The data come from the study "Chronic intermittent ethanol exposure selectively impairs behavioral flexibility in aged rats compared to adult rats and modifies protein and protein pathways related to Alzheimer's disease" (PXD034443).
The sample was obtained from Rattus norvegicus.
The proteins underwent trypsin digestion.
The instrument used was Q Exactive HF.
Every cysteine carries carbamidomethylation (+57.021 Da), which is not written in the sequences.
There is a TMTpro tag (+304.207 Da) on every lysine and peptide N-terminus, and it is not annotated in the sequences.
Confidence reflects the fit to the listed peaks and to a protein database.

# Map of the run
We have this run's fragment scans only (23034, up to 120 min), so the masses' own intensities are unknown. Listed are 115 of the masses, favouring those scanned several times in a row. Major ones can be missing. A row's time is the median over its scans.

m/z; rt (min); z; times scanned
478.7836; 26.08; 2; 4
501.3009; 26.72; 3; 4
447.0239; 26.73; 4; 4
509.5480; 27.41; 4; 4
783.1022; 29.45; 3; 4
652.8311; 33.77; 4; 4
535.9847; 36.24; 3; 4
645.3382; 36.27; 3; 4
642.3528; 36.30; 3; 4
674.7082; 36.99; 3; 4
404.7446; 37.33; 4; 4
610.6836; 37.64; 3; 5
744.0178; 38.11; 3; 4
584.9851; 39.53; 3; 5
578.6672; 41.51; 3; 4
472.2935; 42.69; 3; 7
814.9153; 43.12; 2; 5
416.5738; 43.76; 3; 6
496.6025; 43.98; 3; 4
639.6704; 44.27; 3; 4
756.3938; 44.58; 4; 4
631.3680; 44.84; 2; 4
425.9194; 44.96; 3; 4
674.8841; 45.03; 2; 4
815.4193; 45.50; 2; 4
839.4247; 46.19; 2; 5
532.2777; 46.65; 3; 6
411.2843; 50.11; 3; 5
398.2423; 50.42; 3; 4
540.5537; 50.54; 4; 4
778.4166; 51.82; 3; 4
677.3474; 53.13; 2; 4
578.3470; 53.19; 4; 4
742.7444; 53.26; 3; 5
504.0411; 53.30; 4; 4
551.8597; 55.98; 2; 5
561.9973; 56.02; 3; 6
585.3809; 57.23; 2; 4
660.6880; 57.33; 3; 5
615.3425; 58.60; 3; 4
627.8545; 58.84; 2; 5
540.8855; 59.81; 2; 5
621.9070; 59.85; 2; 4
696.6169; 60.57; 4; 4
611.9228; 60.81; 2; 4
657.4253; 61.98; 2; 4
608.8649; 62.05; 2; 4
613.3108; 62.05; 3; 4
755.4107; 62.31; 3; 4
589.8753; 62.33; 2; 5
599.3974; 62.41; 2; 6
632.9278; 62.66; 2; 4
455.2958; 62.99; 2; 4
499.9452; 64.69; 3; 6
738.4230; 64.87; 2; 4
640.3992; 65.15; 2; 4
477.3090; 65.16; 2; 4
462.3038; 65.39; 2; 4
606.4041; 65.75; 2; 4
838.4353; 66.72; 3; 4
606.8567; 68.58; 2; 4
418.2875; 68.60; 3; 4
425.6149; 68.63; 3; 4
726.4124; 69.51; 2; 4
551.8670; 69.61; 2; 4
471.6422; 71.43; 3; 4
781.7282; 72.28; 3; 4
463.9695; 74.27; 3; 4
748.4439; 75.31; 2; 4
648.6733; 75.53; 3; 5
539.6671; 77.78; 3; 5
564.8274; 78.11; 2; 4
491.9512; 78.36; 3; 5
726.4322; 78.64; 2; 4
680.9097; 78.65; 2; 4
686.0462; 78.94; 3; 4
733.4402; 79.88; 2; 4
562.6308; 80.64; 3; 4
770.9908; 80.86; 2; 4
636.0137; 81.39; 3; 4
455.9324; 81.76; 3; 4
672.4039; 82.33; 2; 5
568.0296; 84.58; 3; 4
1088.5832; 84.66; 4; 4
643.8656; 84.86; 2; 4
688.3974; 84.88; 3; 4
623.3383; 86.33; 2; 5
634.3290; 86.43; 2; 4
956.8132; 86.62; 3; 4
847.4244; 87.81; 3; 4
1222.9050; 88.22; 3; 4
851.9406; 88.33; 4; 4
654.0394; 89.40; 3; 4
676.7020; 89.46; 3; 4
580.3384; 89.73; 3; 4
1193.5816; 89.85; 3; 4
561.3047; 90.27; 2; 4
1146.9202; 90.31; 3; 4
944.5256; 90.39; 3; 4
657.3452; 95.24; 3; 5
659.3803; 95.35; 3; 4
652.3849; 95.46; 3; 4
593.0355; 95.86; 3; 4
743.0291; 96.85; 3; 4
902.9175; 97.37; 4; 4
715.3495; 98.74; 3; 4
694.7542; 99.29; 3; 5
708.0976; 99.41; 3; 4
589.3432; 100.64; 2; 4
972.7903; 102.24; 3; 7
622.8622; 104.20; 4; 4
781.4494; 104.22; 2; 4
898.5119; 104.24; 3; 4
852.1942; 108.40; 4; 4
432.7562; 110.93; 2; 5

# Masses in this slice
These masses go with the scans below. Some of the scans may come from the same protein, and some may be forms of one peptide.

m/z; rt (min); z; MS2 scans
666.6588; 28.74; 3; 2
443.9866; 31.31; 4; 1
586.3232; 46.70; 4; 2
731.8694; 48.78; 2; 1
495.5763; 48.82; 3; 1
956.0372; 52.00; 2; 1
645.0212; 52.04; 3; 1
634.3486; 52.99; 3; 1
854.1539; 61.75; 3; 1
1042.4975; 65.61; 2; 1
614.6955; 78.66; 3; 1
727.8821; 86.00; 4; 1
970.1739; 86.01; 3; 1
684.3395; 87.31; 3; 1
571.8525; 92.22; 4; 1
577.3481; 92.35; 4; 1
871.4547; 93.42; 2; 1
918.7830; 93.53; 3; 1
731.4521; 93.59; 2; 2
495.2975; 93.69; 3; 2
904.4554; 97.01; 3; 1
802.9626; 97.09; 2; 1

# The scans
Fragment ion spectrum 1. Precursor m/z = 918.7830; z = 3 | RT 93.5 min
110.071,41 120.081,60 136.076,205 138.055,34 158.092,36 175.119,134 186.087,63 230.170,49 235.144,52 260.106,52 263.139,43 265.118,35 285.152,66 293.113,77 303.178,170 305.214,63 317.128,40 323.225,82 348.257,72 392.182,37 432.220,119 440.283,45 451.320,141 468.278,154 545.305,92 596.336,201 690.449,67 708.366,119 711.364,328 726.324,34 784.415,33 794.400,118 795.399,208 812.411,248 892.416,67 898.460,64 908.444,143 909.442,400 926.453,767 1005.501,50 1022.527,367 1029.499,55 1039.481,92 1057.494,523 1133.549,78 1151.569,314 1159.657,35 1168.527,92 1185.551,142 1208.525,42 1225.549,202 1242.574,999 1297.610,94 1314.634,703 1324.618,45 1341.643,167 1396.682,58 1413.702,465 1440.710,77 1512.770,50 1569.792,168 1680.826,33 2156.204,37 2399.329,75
Fragment ions:
imm(Y)	136.08
y1-NH3	158.09
y1	175.12
QG internal	186.09
VY-CO internal	235.14
MQ internal	260.11
VY internal	263.14
YE-CO internal	265.12
YE internal	293.11
y2	303.18
tag ion	305.21
MQG internal	317.13
VYE internal	392.18
y3	432.22
a1	440.28
b1	468.28
y4	545.31
b2	596.34
y5	708.37
b3	711.36
a4	784.42
b4-H2O	794.40
y6	795.40
b4	812.41
y7-NH3	892.42
a5	898.46
b5-H2O	908.44
y7	909.44
b5	926.45
y8-NH3	1005.50
y8	1022.53
a6	1029.50
b6-H2O	1039.48
b6	1057.49
y9-H2O	1133.55
y9	1151.57
b7-NH3	1168.53
b7	1185.55
b8-NH3	1225.55
b8	1242.57
y10-NH3	1297.61
y10	1314.63
b9-NH3	1324.62
b9	1341.64
y11-NH3	1396.68
y11	1413.70
b10	1440.71
y12	1512.77
y13	1569.79
y14-NH3	1680.83
Proposed peptide: YQDTNMQGVVYELNSYIEQR, probability 99%

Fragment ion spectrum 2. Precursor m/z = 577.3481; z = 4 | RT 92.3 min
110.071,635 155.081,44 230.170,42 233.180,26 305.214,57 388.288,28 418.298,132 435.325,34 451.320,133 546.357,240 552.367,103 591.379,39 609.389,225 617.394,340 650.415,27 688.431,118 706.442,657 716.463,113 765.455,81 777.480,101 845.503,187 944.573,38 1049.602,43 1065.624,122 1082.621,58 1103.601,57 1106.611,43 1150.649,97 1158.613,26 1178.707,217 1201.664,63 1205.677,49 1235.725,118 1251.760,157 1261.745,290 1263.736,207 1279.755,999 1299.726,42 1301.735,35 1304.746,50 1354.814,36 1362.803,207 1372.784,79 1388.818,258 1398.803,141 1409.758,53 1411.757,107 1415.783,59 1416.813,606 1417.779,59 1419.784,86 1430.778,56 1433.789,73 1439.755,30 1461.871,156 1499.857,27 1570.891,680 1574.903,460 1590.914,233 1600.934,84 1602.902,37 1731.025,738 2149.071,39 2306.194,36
Fragment ions: -
Proposed peptide: unidentified

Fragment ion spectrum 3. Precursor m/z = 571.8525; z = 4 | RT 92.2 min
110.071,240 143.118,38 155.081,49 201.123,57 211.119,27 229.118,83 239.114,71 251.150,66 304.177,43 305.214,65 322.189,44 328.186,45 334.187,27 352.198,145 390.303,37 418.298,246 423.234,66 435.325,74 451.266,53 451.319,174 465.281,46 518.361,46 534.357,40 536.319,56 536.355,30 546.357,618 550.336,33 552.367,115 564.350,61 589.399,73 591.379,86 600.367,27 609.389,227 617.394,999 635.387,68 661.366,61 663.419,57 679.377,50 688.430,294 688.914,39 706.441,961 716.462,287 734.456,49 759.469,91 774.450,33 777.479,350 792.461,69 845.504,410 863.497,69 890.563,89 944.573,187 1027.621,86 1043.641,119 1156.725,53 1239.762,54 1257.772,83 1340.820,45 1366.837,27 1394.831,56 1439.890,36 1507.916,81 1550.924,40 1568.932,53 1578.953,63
Fragment ions:
imm(H)	110.07
PG internal	155.08
VE-CO internal	201.12
TH-CO internal	211.12
VE internal	229.12
TH internal	239.11
HL internal	251.15
tag ion	305.21
HLA internal	322.19
VEV internal	328.19
ITH-H2O internal	334.19
ITH internal	352.20
a1	390.30
b1	418.30
THLA internal	423.23
VITH internal	451.27
y1	451.32
ITHL internal	465.28
a2	518.36
y2-H2O	534.36
b2	546.36
y2	552.37
a3	589.40
y3-H2O	591.38
b3-NH3	600.37
y3	609.39
b3	617.39
y4-H2O	688.43
b10-H2O^2+	688.91
y4	706.44
b4	716.46
y5-H2O	759.47
y5	777.48
b5	845.50
y6	890.56
b6	944.57
y7	1027.62
b7	1043.64
b8	1156.73
b9-H2O	1239.76
b9	1257.77
y10	1340.82
a10	1366.84
b10	1394.83
y11	1439.89
b11	1507.92
y12-H2O	1550.92
y12	1568.93
b12	1578.95
Proposed peptide: LQAVEVVITHLAPGTK, probability 99%

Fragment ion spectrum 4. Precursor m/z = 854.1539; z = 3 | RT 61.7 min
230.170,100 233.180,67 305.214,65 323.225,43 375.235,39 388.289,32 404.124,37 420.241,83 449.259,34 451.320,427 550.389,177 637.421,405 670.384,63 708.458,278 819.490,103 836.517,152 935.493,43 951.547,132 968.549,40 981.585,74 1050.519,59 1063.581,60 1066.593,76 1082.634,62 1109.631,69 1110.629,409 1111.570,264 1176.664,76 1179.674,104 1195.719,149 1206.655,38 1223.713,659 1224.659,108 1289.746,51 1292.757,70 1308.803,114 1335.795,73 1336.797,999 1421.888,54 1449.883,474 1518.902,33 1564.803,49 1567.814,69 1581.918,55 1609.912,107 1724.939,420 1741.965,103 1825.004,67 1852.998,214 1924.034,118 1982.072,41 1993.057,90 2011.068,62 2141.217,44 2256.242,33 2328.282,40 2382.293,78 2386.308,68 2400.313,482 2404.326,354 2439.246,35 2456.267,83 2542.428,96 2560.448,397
Fragment ions:
tag ion	305.21
CDQ internal	404.12
b1	420.24
y1	451.32
y2	550.39
y3	637.42
y4	708.46
y5-NH3	819.49
y5	836.52
y6	951.55
b3	981.59
a4	1082.63
b4	1110.63
y7	1111.57
a5	1195.72
y8-H2O	1206.66
b5	1223.71
y8	1224.66
a6	1308.80
b6	1336.80
a7	1421.89
b7	1449.88
a8	1581.92
b8	1609.91
b9	1724.94
a10	1825.00
b10	1853.00
b11	1924.03
b12-H2O	1993.06
b12	2011.07
y13	2141.22
parent	2560.45
Proposed peptide: DKEEILICDQASVK, probability 99%

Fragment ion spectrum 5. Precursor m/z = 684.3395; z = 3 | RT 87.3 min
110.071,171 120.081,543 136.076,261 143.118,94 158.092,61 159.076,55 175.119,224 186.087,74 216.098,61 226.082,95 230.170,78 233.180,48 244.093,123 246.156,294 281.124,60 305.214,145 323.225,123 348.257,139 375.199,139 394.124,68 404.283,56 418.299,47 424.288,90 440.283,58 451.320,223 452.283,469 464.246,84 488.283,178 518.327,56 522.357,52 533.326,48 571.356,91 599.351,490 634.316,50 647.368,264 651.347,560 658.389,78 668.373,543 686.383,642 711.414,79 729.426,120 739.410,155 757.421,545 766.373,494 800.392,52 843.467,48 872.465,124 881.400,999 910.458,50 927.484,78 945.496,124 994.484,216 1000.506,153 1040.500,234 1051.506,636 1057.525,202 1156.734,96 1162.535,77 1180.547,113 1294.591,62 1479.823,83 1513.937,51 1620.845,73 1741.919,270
Fragment ions:
imm(F)	120.08
imm(Y)	136.08
y1-NH3	158.09
SA internal	159.08
y1	175.12
AN internal	186.09
NE-CO internal	216.10
NE-H2O internal	226.08
NE internal	244.09
y2	246.16
tag ion	305.21
y3	375.20
DDY internal	394.12
a1	424.29
b1	452.28
y4	488.28
a2	571.36
b2	599.35
y5-NH3	634.32
y5	651.35
a3	658.39
b3-H2O	668.37
b3	686.38
a4	729.43
b4-H2O	739.41
b4	757.42
y6	766.37
y7	881.40
y8	994.48
b6	1000.51
b7-NH3	1040.50
y9	1051.51
b7	1057.53
y10-H2O	1162.54
y10	1180.55
y11	1294.59
Proposed peptide: FFSANEGLDDYLEAR, probability 99%

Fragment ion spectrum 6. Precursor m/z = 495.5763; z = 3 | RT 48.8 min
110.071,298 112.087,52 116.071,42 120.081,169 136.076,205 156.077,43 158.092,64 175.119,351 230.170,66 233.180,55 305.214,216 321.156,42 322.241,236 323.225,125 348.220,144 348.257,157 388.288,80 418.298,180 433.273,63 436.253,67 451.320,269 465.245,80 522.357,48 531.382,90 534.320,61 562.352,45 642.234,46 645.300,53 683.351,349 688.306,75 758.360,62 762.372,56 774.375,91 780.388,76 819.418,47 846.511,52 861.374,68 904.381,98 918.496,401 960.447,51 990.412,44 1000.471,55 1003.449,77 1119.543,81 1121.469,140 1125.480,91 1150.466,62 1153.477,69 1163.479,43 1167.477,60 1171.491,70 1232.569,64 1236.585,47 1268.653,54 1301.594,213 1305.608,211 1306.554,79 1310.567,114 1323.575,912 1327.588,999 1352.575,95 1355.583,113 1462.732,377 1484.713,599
Fragment ions:
imm(R-NH3)	112.09
imm(F)	120.08
imm(Y)	136.08
y1-NH3	158.09
y1	175.12
tag ion	305.21
y2-NH3	321.16
b1	465.25
y5	683.35
y7-NH3	904.38
b6	1000.47
y8-NH3	1003.45
parent	1484.71
Proposed peptide: CVSEPTFYR with a sodium ion in place of a proton (+21.982 Da); the site is not settled, probability 50%

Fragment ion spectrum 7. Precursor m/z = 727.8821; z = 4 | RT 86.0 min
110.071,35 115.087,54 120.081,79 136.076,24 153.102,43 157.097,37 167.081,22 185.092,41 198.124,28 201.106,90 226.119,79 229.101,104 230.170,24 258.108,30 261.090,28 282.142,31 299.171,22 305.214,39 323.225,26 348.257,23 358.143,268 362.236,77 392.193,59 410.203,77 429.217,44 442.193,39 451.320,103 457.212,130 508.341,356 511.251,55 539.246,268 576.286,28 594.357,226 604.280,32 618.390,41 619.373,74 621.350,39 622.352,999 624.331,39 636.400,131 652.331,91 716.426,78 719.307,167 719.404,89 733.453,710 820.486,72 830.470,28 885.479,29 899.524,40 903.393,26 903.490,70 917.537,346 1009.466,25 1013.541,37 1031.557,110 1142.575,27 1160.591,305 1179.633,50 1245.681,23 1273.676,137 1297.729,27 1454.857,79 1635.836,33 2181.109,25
Fragment ions:
imm(F)	120.08
imm(Y)	136.08
PS-CO internal	157.10
PS-H2O internal	167.08
PS internal	185.09
PQ-CO internal	198.12
PM-CO internal	201.11
PQ internal	226.12
PM internal	229.10
QE internal	258.11
ME internal	261.09
PPS internal	282.14
tag ion	305.21
PME internal	358.14
b1	362.24
PPSQ internal	410.20
PSQE internal	442.19
y1	451.32
PMEV internal	457.21
y2	508.34
PPSQE internal	539.25
a3	594.36
PMEVF internal	604.28
y3-H2O	618.39
y3-NH3	619.37
b3	622.35
y3	636.40
PPSQEI internal	652.33
y4-NH3	716.43
PMEVFD internal	719.31
b4	719.40
y4	733.45
y5	820.49
b6-H2O	885.48
y6-H2O	899.52
b6	903.49
y6	917.54
b7-H2O	1013.54
b7	1031.56
b8-H2O	1142.58
b8	1160.59
y8	1179.63
a9	1245.68
b9	1273.68
y12	1635.84
Proposed peptide: GPYPPSQEIPMEVFDPSPQGK, probability 99%

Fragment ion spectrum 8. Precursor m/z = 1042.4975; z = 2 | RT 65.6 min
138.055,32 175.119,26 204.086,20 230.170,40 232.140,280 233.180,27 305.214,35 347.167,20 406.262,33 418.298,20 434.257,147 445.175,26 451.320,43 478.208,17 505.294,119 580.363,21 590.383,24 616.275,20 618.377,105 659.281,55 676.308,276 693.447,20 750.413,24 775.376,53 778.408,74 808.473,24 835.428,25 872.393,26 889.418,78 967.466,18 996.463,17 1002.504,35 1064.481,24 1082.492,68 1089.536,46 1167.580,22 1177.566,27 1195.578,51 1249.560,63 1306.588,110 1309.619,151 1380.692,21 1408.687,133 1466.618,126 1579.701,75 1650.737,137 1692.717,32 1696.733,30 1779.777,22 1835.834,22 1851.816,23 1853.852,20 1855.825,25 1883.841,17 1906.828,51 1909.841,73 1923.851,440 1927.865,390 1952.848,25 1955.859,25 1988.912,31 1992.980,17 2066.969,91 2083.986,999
Fragment ions:
y1	175.12
y2	232.14
tag ion	305.21
y3	347.17
a1	406.26
b1	434.26
PTMD internal	445.18
y4	478.21
b2	505.29
a3	590.38
y11-H2O^2+	616.28
b3	618.38
y6-NH3	659.28
y6	676.31
a4	750.41
y7	775.38
b4	778.41
b5	835.43
y8-NH3	872.39
y8	889.42
y9	1002.50
b7-H2O	1064.48
b7	1082.49
y10	1089.54
a8	1167.58
b8-H2O	1177.57
b8	1195.58
y11	1249.56
y12	1306.59
b9	1309.62
a10	1380.69
b10	1408.69
y13	1466.62
y14	1579.70
y15	1650.74
b14-NH3	1835.83
parent	2083.99
Proposed peptide: EALCGCSINVPTMDGR, probability 99%

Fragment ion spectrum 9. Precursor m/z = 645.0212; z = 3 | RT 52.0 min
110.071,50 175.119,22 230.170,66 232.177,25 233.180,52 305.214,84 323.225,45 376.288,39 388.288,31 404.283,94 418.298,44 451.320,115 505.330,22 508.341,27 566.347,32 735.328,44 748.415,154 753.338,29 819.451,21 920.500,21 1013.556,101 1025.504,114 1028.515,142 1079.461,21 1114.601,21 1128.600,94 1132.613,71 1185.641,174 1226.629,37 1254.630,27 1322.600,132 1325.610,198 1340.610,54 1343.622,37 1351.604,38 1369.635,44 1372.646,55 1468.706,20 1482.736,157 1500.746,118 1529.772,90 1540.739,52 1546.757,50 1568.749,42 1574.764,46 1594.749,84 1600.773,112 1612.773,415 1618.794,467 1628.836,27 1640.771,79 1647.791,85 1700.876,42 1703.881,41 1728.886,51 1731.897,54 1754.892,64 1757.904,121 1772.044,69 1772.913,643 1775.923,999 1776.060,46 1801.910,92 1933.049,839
Fragment ions: -
Proposed peptide: unidentified

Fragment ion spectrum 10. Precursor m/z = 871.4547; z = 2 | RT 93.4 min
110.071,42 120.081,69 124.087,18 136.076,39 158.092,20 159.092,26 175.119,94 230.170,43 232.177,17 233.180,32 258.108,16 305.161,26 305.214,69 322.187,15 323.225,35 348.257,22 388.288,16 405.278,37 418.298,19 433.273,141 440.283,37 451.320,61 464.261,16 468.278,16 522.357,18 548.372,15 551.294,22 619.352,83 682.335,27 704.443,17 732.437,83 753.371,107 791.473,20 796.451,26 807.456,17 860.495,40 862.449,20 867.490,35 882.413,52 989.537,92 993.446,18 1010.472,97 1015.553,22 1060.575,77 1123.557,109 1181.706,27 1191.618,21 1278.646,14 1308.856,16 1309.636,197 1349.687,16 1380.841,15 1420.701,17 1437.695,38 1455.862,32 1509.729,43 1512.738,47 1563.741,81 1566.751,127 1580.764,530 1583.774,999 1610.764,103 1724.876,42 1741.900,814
Fragment ions:
imm(F)	120.08
y1-NH3	158.09
imm(W)	159.09
y1	175.12
y2-NH3	305.16
tag ion	305.21
y2	322.19
a1	405.28
b1	433.27
y4	464.26
y5	551.29
b2	619.35
y6	682.34
a3	704.44
b3	732.44
y7	753.37
b4	860.50
parent-H2O^2+	862.45
y8	882.41
b5	989.54
y9-NH3	993.45
y9	1010.47
b6	1060.58
y10	1123.56
b7	1191.62
b8	1278.65
y11	1309.64
b9	1349.69
parent	1741.90
Proposed peptide: QWLQEAMSAAFR, probability 99%

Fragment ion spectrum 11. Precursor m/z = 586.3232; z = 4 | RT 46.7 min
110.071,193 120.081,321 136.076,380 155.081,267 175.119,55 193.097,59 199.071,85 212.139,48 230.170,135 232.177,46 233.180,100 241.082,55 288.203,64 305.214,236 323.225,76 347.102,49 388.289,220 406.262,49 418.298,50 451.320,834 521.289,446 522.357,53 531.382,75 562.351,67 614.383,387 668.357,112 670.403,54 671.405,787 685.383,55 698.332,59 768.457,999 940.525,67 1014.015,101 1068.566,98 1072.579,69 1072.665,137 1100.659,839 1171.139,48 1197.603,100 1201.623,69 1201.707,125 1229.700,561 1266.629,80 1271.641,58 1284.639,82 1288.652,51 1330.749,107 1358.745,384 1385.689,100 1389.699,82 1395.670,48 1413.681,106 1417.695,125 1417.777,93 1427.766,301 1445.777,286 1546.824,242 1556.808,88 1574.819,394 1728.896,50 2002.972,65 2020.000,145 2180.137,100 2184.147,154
Fragment ions:
imm(F)	120.08
imm(Y)	136.08
PG internal	155.08
tag ion	305.21
b1	406.26
y1	451.32
b2	521.29
KE internal	562.35
y2	614.38
b3	668.36
y3	671.41
y4	768.46
a4	1072.67
b4	1100.66
a5	1201.71
b5	1229.70
a6	1330.75
b6	1358.75
a7	1417.78
b7-H2O	1427.77
b7	1445.78
a8	1546.82
b8-H2O	1556.81
b8	1574.82
b10	1728.90
Proposed peptide: TDFKEESEPGYK, probability 99%

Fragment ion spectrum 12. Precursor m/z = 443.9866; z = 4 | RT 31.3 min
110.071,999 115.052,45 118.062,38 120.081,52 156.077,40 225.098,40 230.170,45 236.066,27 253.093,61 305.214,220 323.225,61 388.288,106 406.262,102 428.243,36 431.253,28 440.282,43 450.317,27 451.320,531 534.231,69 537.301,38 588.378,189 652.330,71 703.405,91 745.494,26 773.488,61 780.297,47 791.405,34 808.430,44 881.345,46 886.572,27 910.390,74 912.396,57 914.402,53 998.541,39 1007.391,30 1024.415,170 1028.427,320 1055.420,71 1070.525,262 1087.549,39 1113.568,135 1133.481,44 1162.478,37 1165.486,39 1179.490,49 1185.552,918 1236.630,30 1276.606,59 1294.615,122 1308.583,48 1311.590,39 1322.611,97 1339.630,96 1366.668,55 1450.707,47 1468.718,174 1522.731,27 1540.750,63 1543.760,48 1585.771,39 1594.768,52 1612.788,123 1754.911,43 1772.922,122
Fragment ions:
imm(H)	110.07
imm(F)	120.08
DH-CO internal	225.10
DH internal	253.09
tag ion	305.21
b1	406.26
y1	451.32
DRFD internal	534.23
b2	537.30
y2	588.38
b3	652.33
y3	703.41
b4-NH3	791.41
b4	808.43
b6	1070.53
b7	1185.55
y7	1236.63
a8	1294.62
b8	1322.61
parent	1772.92
Proposed peptide: TMDRFDDHK, probability 99%

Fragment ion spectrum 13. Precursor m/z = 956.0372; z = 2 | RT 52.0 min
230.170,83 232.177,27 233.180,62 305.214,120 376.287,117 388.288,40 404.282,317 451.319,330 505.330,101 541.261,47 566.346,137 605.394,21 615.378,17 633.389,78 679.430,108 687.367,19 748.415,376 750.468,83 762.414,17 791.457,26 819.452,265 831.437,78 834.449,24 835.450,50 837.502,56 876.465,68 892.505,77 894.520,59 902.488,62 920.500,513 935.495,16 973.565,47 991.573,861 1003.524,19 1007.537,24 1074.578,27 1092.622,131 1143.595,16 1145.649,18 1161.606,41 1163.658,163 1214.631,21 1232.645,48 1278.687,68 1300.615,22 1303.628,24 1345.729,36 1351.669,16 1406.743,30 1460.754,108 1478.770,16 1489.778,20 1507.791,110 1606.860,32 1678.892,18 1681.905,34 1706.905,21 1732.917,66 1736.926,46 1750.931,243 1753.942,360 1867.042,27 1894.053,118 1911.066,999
Fragment ions:
tag ion	305.21
a1	376.29
b1	404.28
y1	451.32
b2	505.33
PGSALD internal	541.26
y2	566.35
a3	605.39
b3-H2O	615.38
b3	633.39
y3	679.43
b4	748.42
y4	750.47
a5	791.46
b5	819.45
y5	837.50
a6	892.51
y6	894.52
b6-H2O	902.49
b6	920.50
y7-H2O	973.57
y7	991.57
b8	1074.58
y8	1092.62
b9-H2O	1143.60
y9-H2O	1145.65
b9	1161.61
y9	1163.66
b10-H2O	1214.63
b10	1232.65
y10	1278.69
b11	1345.73
y11	1406.74
b12	1460.75
y12-H2O	1489.78
y12	1507.79
parent	1911.07
Proposed peptide: VTQDATPGSALDK, probability 99%

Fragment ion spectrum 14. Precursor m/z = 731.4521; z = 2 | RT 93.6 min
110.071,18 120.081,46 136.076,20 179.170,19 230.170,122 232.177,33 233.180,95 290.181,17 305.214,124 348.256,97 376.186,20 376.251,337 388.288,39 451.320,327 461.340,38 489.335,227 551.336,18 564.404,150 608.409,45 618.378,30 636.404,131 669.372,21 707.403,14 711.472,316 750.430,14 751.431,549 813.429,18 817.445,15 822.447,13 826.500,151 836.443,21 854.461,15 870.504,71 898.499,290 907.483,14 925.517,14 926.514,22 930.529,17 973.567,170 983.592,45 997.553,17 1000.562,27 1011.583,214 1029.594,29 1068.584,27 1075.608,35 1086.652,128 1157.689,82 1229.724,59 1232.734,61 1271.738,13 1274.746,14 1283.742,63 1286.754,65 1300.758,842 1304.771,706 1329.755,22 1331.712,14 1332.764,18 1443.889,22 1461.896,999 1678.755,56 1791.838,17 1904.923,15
Fragment ions:
imm(F)	120.08
tag ion	305.21
a1	348.26
LFD internal	376.19
b1	376.25
y1	451.32
a2	461.34
b2	489.34
y2	564.40
a3	608.41
b3	636.40
y3	711.47
b4	751.43
y4	826.50
a5	870.50
b5	898.50
y5	973.57
a6	983.59
b6	1011.58
y6	1086.65
parent	1461.90
Proposed peptide: ALFDFLK, probability 99%

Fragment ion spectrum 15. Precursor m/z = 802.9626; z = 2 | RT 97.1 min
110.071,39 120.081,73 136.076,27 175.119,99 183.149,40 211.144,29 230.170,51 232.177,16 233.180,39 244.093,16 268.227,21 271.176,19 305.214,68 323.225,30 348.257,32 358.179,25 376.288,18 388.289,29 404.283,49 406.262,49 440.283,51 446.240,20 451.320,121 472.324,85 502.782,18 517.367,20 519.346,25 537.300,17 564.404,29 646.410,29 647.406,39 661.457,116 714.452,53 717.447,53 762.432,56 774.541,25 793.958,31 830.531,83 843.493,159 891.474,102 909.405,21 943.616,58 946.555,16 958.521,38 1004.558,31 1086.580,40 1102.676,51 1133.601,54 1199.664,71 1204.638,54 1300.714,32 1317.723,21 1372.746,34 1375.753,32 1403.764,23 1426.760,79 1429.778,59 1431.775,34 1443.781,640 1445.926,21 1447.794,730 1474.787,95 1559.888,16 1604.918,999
Fragment ions:
y1	175.12
y2-NH3	271.18
tag ion	305.21
b1	406.26
y4	472.32
b2	519.35
b3	647.41
y6	714.45
b4	762.43
parent-H2O^2+	793.96
y7	843.49
b5	891.47
y8	958.52
b6	1004.56
y9	1086.58
b7	1133.60
y10	1199.66
b8	1204.64
b9	1317.72
parent	1604.92
Proposed peptide: TLQDEIEAILR, probability 99%

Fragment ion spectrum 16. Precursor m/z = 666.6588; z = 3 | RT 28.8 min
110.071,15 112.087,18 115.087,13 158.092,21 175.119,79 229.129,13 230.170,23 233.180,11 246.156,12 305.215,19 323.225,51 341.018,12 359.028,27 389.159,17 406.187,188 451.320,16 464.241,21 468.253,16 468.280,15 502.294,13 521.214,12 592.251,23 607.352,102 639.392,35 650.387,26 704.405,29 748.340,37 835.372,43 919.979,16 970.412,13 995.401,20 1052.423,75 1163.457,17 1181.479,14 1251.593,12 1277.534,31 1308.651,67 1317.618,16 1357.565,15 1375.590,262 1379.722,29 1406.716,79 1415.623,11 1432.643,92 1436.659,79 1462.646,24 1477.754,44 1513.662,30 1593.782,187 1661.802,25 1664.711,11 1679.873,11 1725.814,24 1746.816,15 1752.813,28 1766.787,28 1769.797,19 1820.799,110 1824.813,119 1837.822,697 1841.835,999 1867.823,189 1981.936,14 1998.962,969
Fragment ions:
imm(R-NH3)	112.09
y1-NH3	158.09
y1	175.12
y2-NH3	229.13
y2	246.16
tag ion	305.22
y3-NH3	389.16
y3	406.19
b1	468.28
y4	521.21
y5	592.25
b2-NH3	607.35
b3-NH3	704.41
y7	748.34
y8	835.37
y9	995.40
y10	1052.42
y11-NH3	1163.46
y12	1277.53
y13-NH3	1357.57
b10	1406.72
b11	1477.75
y14-NH3	1513.66
b13	1752.81
Proposed peptide: YRPPQGCSGVADCAR, probability 99%

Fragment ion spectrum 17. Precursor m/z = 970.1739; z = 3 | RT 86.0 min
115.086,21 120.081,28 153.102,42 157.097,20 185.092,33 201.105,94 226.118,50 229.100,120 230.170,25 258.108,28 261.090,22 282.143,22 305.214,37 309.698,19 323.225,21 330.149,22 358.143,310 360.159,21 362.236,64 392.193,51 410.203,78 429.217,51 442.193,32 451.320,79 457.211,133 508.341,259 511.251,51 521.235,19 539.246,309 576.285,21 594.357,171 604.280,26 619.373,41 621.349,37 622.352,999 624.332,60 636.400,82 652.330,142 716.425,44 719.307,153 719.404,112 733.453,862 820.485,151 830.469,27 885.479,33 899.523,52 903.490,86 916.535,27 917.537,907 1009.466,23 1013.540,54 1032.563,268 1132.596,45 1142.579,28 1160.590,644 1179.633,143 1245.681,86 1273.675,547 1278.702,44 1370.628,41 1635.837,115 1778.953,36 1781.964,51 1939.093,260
The same neutral mass as scan 7, at another charge and at about the same time. Shared peaks include scan 7's y1, y2, y3, y4, y5, y6, y8 and y12.
Fragment ions:
imm(F)	120.08
PS-CO internal	157.10
PS internal	185.09
PM-CO internal	201.11
PQ internal	226.12
PM internal	229.10
QE internal	258.11
ME internal	261.09
PPS internal	282.14
tag ion	305.21
PME internal	358.14
MEV internal	360.16
b1	362.24
PPSQ internal	410.20
PSQE internal	442.19
y1	451.32
PMEV internal	457.21
y2	508.34
PPSQE internal	539.25
a3	594.36
PMEVF internal	604.28
y3-NH3	619.37
b3	622.35
y3	636.40
PPSQEI internal	652.33
y4-NH3	716.43
PMEVFD internal	719.31
b4	719.40
y4	733.45
y5	820.49
b6-H2O	885.48
y6-H2O	899.52
b6	903.49
y6	917.54
b7-H2O	1013.54
y7	1032.56
a8	1132.60
b8-H2O	1142.58
b8	1160.59
y8	1179.63
a9	1245.68
b9	1273.68
y9	1278.70
y12	1635.84
Proposed peptide: GPYPPSQEIPMEVFDPSPQGK, probability 99%

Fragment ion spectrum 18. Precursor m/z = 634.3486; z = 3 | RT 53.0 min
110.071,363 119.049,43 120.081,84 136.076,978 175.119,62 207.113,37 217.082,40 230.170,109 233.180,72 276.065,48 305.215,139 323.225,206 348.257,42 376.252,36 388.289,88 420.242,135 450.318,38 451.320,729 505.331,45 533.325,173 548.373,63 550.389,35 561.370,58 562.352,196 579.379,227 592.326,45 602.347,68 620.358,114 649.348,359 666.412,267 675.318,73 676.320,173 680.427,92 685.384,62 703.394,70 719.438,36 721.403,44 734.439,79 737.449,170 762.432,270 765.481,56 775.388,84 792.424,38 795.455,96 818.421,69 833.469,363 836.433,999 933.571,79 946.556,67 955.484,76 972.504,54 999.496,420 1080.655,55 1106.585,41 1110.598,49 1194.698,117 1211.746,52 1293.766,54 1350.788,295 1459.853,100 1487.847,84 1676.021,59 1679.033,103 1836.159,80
Fragment ions:
tag ion	305.22
a1	348.26
b1	376.25
y1	451.32
y2-H2O	561.37
y2-NH3	562.35
y2	579.38
b3	592.33
b4	649.35
y3	680.43
a5	734.44
b5	762.43
y4	795.46
b6	833.47
b7	946.56
y5	955.48
b8	1106.59
Proposed peptide: ASEGIALCDTQK, probability 99%

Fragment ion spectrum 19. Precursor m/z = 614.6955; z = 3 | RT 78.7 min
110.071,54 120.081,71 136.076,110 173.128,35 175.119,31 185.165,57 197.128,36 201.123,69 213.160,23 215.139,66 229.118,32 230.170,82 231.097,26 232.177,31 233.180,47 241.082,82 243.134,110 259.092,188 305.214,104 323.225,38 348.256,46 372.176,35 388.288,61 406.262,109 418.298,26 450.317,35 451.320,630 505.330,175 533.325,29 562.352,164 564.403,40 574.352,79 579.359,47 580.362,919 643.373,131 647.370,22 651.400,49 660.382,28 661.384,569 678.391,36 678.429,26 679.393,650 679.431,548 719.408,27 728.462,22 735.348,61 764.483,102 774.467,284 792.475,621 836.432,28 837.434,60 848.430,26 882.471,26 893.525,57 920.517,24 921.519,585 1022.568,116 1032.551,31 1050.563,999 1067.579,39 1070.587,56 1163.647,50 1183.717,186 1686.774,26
Fragment ions:
SL-CO internal	173.13
IV-CO internal	185.17
SL internal	201.12
IV internal	213.16
LE-CO internal	215.14
VE internal	229.12
EE-CO internal	231.10
EE-H2O internal	241.08
LE internal	243.13
EE internal	259.09
tag ion	305.21
LEE internal	372.18
b1	406.26
y1	451.32
b2	505.33
y2-H2O	562.35
b3-H2O	574.35
y2	580.36
a4	651.40
b4-H2O	661.38
b4	679.39
y3	679.43
a5	764.48
b5-H2O	774.47
b5	792.48
a6	893.53
b6	921.52
a7	1022.57
b7-H2O	1032.55
b7	1050.56
b8	1163.65
Proposed peptide: TVSSLEEIVEK, probability 99%

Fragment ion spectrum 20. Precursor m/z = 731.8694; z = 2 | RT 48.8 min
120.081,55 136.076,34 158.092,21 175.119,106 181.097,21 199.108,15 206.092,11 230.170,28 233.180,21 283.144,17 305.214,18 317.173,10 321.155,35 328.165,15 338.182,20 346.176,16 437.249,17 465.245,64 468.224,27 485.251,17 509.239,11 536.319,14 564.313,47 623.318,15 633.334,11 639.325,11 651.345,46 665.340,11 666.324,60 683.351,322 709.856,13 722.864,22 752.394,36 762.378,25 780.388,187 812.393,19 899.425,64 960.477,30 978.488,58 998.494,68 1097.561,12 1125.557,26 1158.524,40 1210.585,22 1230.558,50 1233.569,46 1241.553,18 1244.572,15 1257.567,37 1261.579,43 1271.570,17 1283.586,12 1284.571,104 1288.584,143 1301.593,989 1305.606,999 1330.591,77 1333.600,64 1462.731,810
Fragment ions:
imm(F)	120.08
imm(Y)	136.08
y1-NH3	158.09
y1	175.12
tag ion	305.21
y2-NH3	321.16
PTF-H2O internal	328.17
y2	338.18
PTF internal	346.18
a1	437.25
b1	465.25
y3-NH3	468.22
y3	485.25
PTFY internal	509.24
a2	536.32
b2	564.31
b3-H2O	633.33
b3	651.35
y5-H2O	665.34
y5-NH3	666.32
y5	683.35
parent-H2O^2+	722.86
a4	752.39
b4-H2O	762.38
b4	780.39
y6	812.39
y7	899.43
b6-H2O	960.48
b6	978.49
y8	998.49
a7	1097.56
b7	1125.56
parent	1462.73
Proposed peptide: CVSEPTFYR, probability 99%

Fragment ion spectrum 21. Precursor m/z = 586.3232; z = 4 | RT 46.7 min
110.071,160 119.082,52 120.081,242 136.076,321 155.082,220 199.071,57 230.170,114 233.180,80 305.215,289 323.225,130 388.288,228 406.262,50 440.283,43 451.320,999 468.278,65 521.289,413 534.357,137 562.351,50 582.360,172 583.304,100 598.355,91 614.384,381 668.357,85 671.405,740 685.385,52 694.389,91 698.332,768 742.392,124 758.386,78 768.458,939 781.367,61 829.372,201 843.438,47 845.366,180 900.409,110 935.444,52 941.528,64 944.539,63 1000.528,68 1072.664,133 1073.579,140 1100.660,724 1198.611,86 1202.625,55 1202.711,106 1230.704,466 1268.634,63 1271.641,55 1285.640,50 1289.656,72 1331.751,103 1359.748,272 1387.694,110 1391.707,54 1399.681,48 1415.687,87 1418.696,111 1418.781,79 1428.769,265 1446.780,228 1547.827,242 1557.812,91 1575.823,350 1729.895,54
Same precursor as scan 11 and at about the same time. Recurring here: scan 11's b1, b2, b3, b4, y1, y2, y3 and y4.
Fragment ions:
imm(F)	120.08
imm(Y)	136.08
PG internal	155.08
tag ion	305.22
b1	406.26
y1	451.32
b2	521.29
KE-CO internal	534.36
KE internal	562.35
y2	614.38
b3	668.36
y3	671.41
y4	768.46
a4	1072.66
b4	1100.66
Proposed peptide: TDFKEESEPGYK, probability 99%

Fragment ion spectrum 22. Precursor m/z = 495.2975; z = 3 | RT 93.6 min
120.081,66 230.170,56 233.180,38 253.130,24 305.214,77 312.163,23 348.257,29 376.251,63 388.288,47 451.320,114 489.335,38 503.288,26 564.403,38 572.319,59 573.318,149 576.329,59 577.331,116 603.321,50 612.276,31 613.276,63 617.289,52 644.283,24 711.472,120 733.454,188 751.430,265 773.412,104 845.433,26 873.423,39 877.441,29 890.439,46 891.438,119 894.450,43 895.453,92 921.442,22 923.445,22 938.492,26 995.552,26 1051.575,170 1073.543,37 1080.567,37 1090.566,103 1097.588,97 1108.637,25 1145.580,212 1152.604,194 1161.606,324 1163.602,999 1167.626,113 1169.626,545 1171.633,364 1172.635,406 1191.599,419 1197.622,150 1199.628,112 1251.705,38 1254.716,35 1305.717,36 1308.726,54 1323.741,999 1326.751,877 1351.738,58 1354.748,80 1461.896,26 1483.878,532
Fragment ions:
imm(F)	120.08
tag ion	305.21
a1	348.26
b1	376.25
y1	451.32
b2	489.34
y2	564.40
y3	711.47
b4	773.41
y5	995.55
y6	1108.64
parent	1483.88
Proposed peptide: ALFDFLK, carrying a sodium ion in place of a proton (+21.982 Da) at an undetermined site, probability 40%

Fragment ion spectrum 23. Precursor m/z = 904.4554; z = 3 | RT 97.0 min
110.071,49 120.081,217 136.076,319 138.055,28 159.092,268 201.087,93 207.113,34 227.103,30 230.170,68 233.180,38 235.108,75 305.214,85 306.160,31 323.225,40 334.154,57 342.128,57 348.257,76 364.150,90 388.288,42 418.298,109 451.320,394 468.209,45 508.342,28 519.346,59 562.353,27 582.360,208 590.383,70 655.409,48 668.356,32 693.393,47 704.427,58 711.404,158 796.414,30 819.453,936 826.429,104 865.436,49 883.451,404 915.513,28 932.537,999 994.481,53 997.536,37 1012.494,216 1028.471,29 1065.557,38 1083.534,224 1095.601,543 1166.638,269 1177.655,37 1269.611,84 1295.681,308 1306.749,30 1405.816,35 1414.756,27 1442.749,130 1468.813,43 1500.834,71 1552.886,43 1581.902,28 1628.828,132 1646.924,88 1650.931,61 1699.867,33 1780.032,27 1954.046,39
Fragment ions:
imm(F)	120.08
imm(Y)	136.08
imm(W)	159.09
AE internal	201.09
YA-CO internal	207.11
YA internal	235.11
tag ion	305.21
FW-CO internal	306.16
FW internal	334.15
YAE internal	364.15
b1	418.30
y1	451.32
b2	519.35
y2	582.36
b3	590.38
y3-H2O	693.39
b4	704.43
y3	711.40
b5	819.45
y4	826.43
y5-H2O	865.44
y5	883.45
b6-NH3	915.51
b6	932.54
y6-H2O	994.48
y6	1012.49
y7	1083.53
b7	1095.60
b8	1166.64
y8	1269.61
b9	1295.68
a10	1414.76
b10	1442.75
b11	1628.83
b12	1699.87
Proposed peptide: LTANDIYAEFWAEGDEMK, probability 99%

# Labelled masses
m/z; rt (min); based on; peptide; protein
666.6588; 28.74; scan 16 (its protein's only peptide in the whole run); YRPPQGCSGVADCAR; Pbxip1 (rests on one peptide)
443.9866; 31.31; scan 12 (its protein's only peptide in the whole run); TMDRFDDHK; Atp6ap1 (rests on one peptide)
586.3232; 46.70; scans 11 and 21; TDFKEESEPGYK; Qars1
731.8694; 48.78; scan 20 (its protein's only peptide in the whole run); CVSEPTFYR; SBF1/SBF2 domain-containing protein (A6IZL7) (rests on one peptide)
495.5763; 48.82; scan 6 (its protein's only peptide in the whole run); CVSEPTFYR + a sodium ion in place of a proton (+21.982 Da) (site open) (uncertain); SBF1/SBF2 domain-containing protein (A6IZL7), if the peptide is right (rests on one peptide)
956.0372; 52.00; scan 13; VTQDATPGSALDK; Hmgcs1
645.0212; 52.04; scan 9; no label; -
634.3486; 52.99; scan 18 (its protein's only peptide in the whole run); ASEGIALCDTQK; Mettl15 (rests on one peptide)
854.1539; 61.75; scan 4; DKEEILICDQASVK; Ubqln4
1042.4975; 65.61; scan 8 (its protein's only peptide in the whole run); EALCGCSINVPTMDGR; Dnajb4 (rests on one peptide)
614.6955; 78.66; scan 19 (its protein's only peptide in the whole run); TVSSLEEIVEK; Tmem192 (rests on one peptide)
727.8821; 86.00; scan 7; GPYPPSQEIPMEVFDPSPQGK; Cacnb1
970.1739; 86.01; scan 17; GPYPPSQEIPMEVFDPSPQGK; Cacnb1
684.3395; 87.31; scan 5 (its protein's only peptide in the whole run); FFSANEGLDDYLEAR; Tmem151a (rests on one peptide)
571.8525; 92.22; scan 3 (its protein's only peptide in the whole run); LQAVEVVITHLAPGTK; Carhsp1 (rests on one peptide)
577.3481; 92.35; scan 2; no label; -
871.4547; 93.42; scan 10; QWLQEAMSAAFR; Hspbp1
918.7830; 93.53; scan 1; YQDTNMQGVVYELNSYIEQR; Pde10a
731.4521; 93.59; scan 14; ALFDFLK; Cacnb1 (or a close relative)
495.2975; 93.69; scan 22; ALFDFLK plus a sodium ion in place of a proton (+21.982 Da), site not determined (only a guess); Cacnb1 (or a close relative), if the peptide is right
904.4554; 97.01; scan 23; LTANDIYAEFWAEGDEMK; Pde10a
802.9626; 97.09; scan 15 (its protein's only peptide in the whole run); TLQDEIEAILR; Mtr (rests on one peptide)

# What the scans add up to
- Scans 1 and 23: 2 peptides of cAMP and cAMP-inhibited cGMP 3',5'-cyclic phosphodiesterase 10A (Pde10a, Q9QYJ6). These scans cover residues 76-95 and 687-704 of its 794 residues.
- Scans 7, 14 and 17: 2 peptides of Voltage-dependent L-type calcium channel subunit beta-1 (Cacnb1, P54283). These scans cover residues 10-30 and 251-257 of its 597 residues. 1 of the peptides could also come from a close relative. Scan 22 may belong here too.